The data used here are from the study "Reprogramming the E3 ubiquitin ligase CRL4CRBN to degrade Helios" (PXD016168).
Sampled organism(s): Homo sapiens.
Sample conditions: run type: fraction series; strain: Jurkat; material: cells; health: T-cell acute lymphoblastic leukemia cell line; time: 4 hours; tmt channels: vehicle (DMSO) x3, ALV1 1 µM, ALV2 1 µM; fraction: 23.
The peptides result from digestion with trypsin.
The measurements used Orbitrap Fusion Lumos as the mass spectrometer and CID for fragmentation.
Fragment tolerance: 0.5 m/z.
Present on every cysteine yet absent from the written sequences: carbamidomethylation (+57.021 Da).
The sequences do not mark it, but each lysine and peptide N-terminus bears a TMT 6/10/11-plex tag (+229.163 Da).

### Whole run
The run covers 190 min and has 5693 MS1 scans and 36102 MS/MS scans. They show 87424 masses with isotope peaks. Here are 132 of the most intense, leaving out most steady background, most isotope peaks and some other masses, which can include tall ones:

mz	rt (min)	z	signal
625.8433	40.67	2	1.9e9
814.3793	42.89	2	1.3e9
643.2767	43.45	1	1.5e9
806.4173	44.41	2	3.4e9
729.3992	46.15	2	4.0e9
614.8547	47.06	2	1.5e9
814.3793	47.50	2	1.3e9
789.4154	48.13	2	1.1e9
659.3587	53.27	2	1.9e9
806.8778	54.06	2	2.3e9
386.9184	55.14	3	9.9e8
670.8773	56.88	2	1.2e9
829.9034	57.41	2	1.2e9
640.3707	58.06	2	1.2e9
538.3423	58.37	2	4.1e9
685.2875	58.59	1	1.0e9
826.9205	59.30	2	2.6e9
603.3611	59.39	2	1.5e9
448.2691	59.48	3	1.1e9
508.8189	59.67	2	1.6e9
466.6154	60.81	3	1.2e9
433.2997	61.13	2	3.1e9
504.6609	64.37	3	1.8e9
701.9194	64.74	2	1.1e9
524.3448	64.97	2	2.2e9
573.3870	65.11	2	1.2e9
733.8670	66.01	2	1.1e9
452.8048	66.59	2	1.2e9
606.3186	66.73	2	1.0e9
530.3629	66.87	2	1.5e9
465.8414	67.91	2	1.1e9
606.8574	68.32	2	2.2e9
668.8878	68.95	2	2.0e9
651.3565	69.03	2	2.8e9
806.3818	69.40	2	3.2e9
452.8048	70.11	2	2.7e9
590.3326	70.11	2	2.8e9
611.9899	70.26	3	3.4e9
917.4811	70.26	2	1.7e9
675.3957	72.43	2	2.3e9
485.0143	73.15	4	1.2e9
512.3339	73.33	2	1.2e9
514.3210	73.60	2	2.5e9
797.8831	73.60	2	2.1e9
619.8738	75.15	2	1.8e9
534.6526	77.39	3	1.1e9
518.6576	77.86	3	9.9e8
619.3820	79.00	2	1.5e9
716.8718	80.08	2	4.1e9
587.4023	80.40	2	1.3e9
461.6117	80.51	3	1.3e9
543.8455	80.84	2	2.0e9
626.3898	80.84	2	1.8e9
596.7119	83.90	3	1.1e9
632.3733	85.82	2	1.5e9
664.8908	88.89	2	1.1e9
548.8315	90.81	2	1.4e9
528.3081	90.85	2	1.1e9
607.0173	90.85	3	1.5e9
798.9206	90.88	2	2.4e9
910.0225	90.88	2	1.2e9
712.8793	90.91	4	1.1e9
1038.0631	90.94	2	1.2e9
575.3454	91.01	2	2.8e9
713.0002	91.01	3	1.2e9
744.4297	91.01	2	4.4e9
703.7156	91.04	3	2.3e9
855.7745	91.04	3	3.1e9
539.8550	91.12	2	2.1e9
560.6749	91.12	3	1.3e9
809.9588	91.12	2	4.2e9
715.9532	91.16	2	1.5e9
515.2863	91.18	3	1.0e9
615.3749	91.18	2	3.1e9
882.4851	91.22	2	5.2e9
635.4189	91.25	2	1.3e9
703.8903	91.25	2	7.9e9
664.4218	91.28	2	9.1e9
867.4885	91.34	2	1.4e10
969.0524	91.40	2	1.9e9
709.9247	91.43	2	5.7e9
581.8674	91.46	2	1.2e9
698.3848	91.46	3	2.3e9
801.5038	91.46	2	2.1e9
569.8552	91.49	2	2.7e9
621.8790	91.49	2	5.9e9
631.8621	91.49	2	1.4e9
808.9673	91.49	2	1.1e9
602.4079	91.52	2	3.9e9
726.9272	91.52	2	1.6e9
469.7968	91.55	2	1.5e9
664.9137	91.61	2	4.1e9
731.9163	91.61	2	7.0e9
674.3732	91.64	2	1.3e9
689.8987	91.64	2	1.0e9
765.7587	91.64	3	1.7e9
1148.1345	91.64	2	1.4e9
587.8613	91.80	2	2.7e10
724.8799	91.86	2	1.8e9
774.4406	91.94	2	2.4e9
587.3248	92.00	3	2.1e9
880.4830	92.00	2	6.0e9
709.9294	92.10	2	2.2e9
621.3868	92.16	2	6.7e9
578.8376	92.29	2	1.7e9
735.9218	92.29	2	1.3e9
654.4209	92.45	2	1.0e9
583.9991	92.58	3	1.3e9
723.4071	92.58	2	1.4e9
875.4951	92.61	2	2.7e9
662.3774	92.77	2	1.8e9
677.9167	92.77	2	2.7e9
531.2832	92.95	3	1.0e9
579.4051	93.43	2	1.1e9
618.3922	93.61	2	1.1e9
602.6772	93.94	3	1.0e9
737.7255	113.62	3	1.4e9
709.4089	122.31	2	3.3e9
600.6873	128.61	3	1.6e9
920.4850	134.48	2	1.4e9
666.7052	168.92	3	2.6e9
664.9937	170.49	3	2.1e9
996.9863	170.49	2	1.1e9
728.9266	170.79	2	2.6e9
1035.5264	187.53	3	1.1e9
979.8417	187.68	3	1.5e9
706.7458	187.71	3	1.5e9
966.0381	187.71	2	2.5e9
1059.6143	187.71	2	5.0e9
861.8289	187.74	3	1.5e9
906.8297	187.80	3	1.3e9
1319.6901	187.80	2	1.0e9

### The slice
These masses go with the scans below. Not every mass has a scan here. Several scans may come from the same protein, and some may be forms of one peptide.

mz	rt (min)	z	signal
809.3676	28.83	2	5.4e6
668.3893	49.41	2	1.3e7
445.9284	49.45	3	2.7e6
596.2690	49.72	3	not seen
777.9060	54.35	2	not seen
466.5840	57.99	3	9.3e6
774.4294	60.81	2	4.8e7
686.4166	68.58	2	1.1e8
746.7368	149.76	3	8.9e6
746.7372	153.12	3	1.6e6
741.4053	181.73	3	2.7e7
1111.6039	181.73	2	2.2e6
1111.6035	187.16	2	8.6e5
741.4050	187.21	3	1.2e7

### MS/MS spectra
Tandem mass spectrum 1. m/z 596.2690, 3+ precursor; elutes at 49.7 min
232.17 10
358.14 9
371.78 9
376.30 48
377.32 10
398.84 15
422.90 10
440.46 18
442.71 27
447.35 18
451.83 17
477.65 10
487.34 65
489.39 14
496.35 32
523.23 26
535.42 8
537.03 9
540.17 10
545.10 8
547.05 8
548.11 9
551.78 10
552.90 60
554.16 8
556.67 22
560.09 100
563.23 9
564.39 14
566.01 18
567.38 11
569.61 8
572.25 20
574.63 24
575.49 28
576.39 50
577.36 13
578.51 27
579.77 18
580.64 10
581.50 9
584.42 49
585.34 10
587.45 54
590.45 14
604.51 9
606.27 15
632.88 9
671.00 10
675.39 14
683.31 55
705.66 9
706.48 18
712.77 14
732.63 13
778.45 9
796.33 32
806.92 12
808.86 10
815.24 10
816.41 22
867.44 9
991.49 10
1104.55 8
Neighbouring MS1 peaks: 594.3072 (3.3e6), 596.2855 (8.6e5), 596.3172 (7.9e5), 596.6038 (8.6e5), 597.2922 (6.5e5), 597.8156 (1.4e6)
What each peak is:
- y2 +GR, 232.17
- y4 +CM, 523.23
- y5 +C, 683.31
- y6 +L, 796.33
- y6++, 398.84
- y7 +A, 867.44
- y8++ +S, 477.65
- b4, 572.25
- b8, 991.49
- b8++, 496.35
- b9 +L, 1104.55
- b9++, 552.90
- b10++ +C, 632.88
- b11++ +C, 712.77
- b13++ +MG, 806.92
- b4-H2O, 554.16
- b7-H2O++, 451.83
- b8-H2O++, 487.34
- b12++ or y6-H2O, 778.45
- p-H2O+++, 590.45
Assignment: EAAACTSALCCMGR
Confidence: 99%
Alternative assignments: none found

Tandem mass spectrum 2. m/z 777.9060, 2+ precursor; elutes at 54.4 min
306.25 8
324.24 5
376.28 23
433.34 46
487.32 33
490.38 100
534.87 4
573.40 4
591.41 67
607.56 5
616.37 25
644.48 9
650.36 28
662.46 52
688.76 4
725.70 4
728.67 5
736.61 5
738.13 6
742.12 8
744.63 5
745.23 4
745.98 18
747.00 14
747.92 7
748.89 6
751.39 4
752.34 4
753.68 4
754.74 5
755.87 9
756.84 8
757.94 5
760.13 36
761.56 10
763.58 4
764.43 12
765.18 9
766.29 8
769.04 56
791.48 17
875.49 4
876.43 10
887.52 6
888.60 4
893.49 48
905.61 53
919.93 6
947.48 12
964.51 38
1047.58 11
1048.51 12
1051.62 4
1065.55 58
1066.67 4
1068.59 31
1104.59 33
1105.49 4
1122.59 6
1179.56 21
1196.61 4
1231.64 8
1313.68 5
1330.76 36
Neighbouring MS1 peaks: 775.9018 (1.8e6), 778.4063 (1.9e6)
What each peak is: -
Assignment: no reliable match

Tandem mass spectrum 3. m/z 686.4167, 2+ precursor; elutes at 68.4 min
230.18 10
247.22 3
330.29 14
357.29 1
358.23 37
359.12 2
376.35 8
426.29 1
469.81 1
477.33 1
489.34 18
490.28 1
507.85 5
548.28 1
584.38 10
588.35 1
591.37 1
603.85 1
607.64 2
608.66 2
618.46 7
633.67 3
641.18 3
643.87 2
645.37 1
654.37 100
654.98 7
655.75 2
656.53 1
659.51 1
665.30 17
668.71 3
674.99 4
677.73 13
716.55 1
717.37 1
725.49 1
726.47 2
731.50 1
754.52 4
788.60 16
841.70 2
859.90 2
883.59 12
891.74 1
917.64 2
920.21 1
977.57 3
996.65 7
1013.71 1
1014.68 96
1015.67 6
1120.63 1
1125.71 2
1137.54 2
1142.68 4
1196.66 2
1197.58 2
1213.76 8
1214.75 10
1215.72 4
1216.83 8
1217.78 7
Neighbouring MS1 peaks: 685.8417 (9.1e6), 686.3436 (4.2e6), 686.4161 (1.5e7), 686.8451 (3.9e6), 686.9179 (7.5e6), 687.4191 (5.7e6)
What each peak is:
- y1 +K, 376.35
- y2 +L, 489.34
- y3 +E, 618.46
- y5 +GL, 788.60
- y6 +E, 917.64
- y7 +P, 1014.68
- y7++, 507.85
- b1 +Q, 358.23
- b3 +PE, 584.38
- b5 +GL, 754.52
- b6 +E, 883.59
- a1, 330.29
- p-H2O++, 677.73
- b1 iso1, 359.12
- y2 iso1, 490.28
- y7 iso1, 1015.67
Assignment: QPEGLELK
Confidence: 99%
Alternative assignments: none found

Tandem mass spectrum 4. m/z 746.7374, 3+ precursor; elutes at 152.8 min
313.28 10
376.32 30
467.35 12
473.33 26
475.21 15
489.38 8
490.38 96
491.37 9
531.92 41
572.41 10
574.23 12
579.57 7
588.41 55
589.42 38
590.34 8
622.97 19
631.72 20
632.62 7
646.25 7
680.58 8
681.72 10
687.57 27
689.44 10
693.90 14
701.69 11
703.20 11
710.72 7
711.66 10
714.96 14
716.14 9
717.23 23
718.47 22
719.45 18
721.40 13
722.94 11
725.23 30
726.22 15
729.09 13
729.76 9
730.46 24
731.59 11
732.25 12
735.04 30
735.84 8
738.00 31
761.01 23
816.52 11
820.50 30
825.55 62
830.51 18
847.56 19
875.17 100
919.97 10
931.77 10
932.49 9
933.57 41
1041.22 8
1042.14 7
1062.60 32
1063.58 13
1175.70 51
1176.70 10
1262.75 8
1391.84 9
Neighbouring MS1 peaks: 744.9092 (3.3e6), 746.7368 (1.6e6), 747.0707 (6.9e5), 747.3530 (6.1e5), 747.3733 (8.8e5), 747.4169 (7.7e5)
What each peak is:
- y1 +K, 376.32
- y2 +N, 490.38
- y4 +EV, 718.47
- y5 +E, 847.56
- y7 +SE, 1063.58
- y15++, 931.77
- b5, 721.40
- b6 +V, 820.50
- b7 +I, 933.57
- b8 +E, 1062.60
- b8++, 531.92
- b9 +I, 1175.70
- b9++, 588.41
- b10 +S, 1262.75
- b11 +E, 1391.84
- b12++ +E, 761.01
- b13++ +E, 825.55
- b14++ +V, 875.17
- y2-NH3, 473.33
- y3-NH3, 572.41
- y5-NH3, 830.51
- b9-H2O++, 579.57
- b10-H2O++, 622.97
- b11-H2O++, 687.57
- y2 iso1, 491.37
Assignment: M(ox)GSSLVIEISEEEVNK
Confidence: 99%
Alternative assignments: none found

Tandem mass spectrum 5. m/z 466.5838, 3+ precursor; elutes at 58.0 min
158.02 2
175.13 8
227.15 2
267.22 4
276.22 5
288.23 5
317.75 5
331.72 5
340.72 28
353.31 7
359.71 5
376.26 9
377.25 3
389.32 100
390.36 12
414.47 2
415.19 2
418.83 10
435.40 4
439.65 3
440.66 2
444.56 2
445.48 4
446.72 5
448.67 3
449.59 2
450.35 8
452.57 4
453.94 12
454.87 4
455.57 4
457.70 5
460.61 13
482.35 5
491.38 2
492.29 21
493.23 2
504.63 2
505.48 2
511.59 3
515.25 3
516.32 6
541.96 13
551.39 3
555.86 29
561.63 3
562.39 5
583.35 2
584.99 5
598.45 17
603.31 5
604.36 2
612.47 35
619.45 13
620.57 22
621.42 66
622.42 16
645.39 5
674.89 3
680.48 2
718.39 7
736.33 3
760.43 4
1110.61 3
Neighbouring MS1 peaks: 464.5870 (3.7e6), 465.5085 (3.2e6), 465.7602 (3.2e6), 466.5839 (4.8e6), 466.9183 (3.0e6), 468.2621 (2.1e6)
What each peak is:
- y1 +R, 175.13
- y2 +L, 288.23
- y3 +F, 435.40
- y4 +G, 492.29
- y5 +E, 621.42
- y6 +D, 736.33
- b4++, 389.32
- b5++ +E, 453.94
- b6++ +G, 482.35
- b7 +F, 1110.61
- b7++, 555.86
- b8++ +L, 612.47
- b2-H2O, 515.25
- b2-NH3, 516.32
- b3-NH3, 645.39
- p-H2O+++, 460.61
- y4 iso1, 493.23
- y5 iso1, 622.42
Assignment: FREDEGFLR
Confidence: 99%
Alternative assignments: none found

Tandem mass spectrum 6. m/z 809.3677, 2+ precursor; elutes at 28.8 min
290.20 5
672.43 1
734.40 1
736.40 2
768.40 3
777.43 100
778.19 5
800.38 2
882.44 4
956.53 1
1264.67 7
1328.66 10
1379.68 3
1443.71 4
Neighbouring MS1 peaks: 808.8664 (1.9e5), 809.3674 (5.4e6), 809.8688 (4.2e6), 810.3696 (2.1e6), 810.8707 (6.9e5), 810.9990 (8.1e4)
What each peak is:
- y2 +DR, 290.20
- y8, 882.44
- b4, 736.40
- b6 +GY, 956.53
- b10, 1328.66
- b11 +D, 1443.71
- p-H2O++, 800.38
Assignment: EM(ox)TEGYGSLDDR
Confidence: 90%
Alternative assignments: none found

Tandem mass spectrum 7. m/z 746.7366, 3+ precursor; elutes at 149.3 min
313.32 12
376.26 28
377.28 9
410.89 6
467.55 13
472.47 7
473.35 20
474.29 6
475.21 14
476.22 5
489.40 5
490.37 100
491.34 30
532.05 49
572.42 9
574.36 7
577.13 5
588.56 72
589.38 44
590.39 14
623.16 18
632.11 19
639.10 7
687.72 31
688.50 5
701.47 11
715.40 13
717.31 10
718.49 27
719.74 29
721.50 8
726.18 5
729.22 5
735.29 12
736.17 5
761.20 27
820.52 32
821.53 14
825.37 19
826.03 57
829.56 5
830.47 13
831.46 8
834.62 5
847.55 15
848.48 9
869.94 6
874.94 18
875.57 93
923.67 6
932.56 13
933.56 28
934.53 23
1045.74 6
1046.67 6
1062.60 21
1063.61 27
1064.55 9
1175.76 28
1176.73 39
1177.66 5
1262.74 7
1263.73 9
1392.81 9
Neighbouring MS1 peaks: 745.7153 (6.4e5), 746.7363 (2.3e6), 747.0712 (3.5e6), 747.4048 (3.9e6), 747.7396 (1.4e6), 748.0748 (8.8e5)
Same precursor as scan 4, but 4 min earlier. Shared peaks include scan 4's b12++, b13++, b14++, y1, y2, y4, y5 and y7.
What each peak is:
- y1 +K, 376.26
- y2 +N, 490.37
- y4 +EV, 718.49
- y5 +E, 847.55
- y7 +SE, 1063.61
- y8 +I, 1176.73
- b5, 721.50
- b6 +V, 820.52
- b6++, 410.89
- b7 +I, 933.56
- b7++, 467.55
- b8 +E, 1062.60
- b8++, 532.05
- b9 +I, 1175.76
- b9++, 588.56
- b10 +S, 1262.74
- b10++, 632.11
- b12++ +EE, 761.20
- b13++ +E, 825.37
- b14++ +V, 874.94
- y2-NH3, 473.35
- y3-NH3, 572.42
- y5-H2O, 829.56
- y5-NH3, 830.47
- b10-H2O++, 623.16
- b11-H2O++, 687.72
- y2-NH3 iso1, 474.29
- y2 iso1, 491.34
- b6 iso1, 821.53
- y5-NH3 iso1, 831.46
- y5 iso1, 848.48
- y7 iso1, 1064.55
- y8 iso1, 1177.66
Assignment: M(ox)GSSLVIEISEEEVNK
Confidence: 99%
Alternative assignments: none found

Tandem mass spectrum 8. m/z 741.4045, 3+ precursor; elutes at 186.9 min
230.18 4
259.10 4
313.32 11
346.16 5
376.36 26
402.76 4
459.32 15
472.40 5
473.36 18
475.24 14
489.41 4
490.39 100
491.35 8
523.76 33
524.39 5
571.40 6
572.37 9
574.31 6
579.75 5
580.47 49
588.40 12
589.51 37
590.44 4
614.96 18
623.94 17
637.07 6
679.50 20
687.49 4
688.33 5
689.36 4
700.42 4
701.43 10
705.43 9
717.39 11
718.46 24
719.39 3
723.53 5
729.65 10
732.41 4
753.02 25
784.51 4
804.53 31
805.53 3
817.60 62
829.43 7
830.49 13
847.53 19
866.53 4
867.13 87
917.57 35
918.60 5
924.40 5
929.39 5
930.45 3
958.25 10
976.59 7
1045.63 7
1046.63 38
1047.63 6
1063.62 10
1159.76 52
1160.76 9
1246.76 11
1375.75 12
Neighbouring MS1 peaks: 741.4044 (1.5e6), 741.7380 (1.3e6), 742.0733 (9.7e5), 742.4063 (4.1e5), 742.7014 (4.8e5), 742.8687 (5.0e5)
Compared with scan 7, this peptide measures about 16.00 Da lighter. The peaks in common include scan 7's y1, y2, y4, y5 and y7. Moved by the same mass, divided by the ion's charge: scan 7's b5 to 705.43, b6 to 804.53, b7 to 917.57, b7++ to 459.32, b8 to 1046.63.
What each peak is:
- y1 +K, 376.36
- y2 +N, 490.39
- y3 +V, 589.51
- y4 +E, 718.46
- y5 +E, 847.53
- y6 +E, 976.59
- y7 +S, 1063.62
- b5, 705.43
- b6 +V, 804.53
- b7 +I, 917.57
- b7++, 459.32
- b8 +E, 1046.63
- b8++, 523.76
- b9 +I, 1159.76
- b9++, 580.47
- b10 +S, 1246.76
- b10++, 623.94
- b11 +E, 1375.75
- b12++ +E, 753.02
- b13++ +E, 817.60
- b14++ +V, 867.13
- y2-H2O, 472.40
- y2-NH3, 473.36
- y4-H2O, 700.42
- y5-H2O, 829.43
- y5-NH3, 830.49
- y7-H2O, 1045.63
- b4-H2O, 574.31
- b5-H2O, 687.49
- b10-H2O++, 614.96
- b11-H2O++, 679.50
- y4-NH3 or y10-NH3++, 701.43
- y2 iso1, 491.35
- y3 iso1, 590.44
- y4 iso1, 719.39
- b6 iso1, 805.53
- b7 iso1, 918.60
- b8 iso1, 1047.63
- b9 iso1, 1160.76
Assignment: MGSSLVIEISEEEVNK
Confidence: 99%
Alternative assignments: none found

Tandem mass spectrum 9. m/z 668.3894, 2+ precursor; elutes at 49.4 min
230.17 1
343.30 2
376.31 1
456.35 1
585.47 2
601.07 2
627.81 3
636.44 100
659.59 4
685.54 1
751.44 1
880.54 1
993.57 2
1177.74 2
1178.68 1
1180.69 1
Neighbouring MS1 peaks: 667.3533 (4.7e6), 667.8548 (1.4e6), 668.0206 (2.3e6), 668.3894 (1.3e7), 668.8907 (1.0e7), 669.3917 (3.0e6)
What each peak is:
- y1 +K, 376.31
- b1 +L, 343.30
- b2 +L, 456.35
- b3 +E, 585.47
- p-H2O++, 659.59
Assignment: LLENM(ox)NK
Confidence: 90%
Alternative assignments: none found

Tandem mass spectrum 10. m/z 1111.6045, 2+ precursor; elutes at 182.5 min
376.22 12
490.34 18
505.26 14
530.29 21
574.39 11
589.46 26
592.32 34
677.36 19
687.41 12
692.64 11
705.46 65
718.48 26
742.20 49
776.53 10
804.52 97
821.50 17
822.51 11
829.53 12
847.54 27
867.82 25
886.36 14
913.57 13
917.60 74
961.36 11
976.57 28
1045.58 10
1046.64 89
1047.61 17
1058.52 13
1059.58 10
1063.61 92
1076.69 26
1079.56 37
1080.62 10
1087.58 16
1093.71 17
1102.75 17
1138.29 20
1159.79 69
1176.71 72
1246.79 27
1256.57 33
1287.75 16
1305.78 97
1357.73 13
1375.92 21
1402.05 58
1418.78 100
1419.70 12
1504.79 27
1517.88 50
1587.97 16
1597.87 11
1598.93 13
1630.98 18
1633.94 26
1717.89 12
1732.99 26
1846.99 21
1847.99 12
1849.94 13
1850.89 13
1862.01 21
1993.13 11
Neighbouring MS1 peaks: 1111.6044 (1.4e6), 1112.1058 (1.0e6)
Same neutral mass as scan 8, in a different charge state, but 4 min earlier. Shared peaks include that scan's b11, y1, y2, y3, y4, y5, y6 and y7.
What each peak is:
- y1 +K, 376.22
- y2 +N, 490.34
- y3 +V, 589.46
- y4 +E, 718.48
- y5 +E, 847.54
- y6 +E, 976.57
- y7 +S, 1063.61
- y8 +I, 1176.71
- y9 +E, 1305.78
- y10 +I, 1418.78
- y11 +V, 1517.88
- y12 +L, 1630.98
- y13 +S, 1717.89
- y15 +GS, 1862.01
- b3 +MGS, 505.26
- b4 +S, 592.32
- b5 +L, 705.46
- b6 +V, 804.52
- b7 +I, 917.60
- b8 +E, 1046.64
- b9 +I, 1159.79
- b10 +S, 1246.79
- b11 +E, 1375.92
- b12 +E, 1504.79
- b13 +E, 1633.94
- b14 +V, 1732.99
- b15 +N, 1846.99
- y5-H2O, 829.53
- y7-H2O, 1045.58
- y9-H2O, 1287.75
- b4-H2O, 574.39
- b5-H2O, 687.41
- b11-H2O, 1357.73
- a5, 677.36
- a6, 776.53
- p-H2O++, 1102.75
- b8 iso1, 1047.61
- y10 iso1, 1419.70
- b15 iso1, 1847.99
Assignment: MGSSLVIEISEEEVNK
Confidence: 99%
Alternative assignments: none found

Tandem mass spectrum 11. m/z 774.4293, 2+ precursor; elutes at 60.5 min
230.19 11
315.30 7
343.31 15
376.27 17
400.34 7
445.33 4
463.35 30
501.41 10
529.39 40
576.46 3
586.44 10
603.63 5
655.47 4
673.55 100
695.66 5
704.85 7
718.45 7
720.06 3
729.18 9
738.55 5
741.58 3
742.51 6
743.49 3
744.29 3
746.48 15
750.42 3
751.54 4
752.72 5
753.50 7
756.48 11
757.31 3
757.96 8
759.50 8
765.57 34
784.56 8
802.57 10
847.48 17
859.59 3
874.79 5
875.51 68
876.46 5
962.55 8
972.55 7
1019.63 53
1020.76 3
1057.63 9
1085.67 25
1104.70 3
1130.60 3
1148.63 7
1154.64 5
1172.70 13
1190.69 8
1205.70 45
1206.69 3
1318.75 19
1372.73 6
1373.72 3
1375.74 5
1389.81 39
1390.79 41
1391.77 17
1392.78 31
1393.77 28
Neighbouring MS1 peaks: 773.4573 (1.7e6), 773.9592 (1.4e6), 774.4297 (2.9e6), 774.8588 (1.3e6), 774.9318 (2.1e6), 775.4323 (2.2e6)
What each peak is:
- y1 +K, 376.27
- y2 +S, 463.35
- y3 +I, 576.46
- y4 +P, 673.55
- y5 +E, 802.57
- y6 +C, 962.55
- y7 +G, 1019.63
- y8 +E, 1148.63
- y9 +G, 1205.70
- y9++, 603.63
- b1 +L, 343.31
- b2 +G, 400.34
- b3 +E, 529.39
- b4 +G, 586.44
- b5 +C, 746.48
- b6 +E, 875.51
- b7 +P, 972.55
- b8 +I, 1085.67
- b9 +S, 1172.70
- y2-H2O, 445.33
- y4-H2O, 655.47
- y5-H2O, 784.56
- y8-H2O, 1130.60
- b9-H2O, 1154.64
- a1, 315.30
- a3, 501.41
- a5, 718.45
- a6, 847.48
- a8, 1057.63
- p-H2O++, 765.57
- b6 iso1, 876.46
- y7 iso1, 1020.76
- y9 iso1, 1206.69
Assignment: LGEGCEPISK
Confidence: 99%
Alternative assignments: none found

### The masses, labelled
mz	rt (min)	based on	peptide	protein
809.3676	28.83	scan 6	EM(ox)TEGYGSLDDR	TIMELESS
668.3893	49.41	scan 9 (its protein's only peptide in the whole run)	LLENM(ox)NK	BLOC1S2 (rests on one peptide)
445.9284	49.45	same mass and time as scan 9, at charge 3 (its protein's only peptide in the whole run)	LLENM(ox)NK	BLOC1S2 (rests on one peptide)
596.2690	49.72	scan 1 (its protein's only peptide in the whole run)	EAAACTSALCCMGR	OAS3 (rests on one peptide)
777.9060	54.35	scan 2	no label	-
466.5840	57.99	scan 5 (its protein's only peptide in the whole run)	FREDEGFLR	KCNA3 (rests on one peptide)
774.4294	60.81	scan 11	LGEGCEPISK	TRMT10A
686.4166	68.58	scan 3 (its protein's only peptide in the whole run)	QPEGLELK	CAAP1 (rests on one peptide)
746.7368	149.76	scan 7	M(ox)GSSLVIEISEEEVNK	SMC4
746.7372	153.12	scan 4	M(ox)GSSLVIEISEEEVNK	SMC4
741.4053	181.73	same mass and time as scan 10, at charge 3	MGSSLVIEISEEEVNK	SMC4
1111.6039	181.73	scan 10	MGSSLVIEISEEEVNK	SMC4
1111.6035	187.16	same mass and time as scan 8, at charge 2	MGSSLVIEISEEEVNK	SMC4
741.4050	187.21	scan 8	MGSSLVIEISEEEVNK	SMC4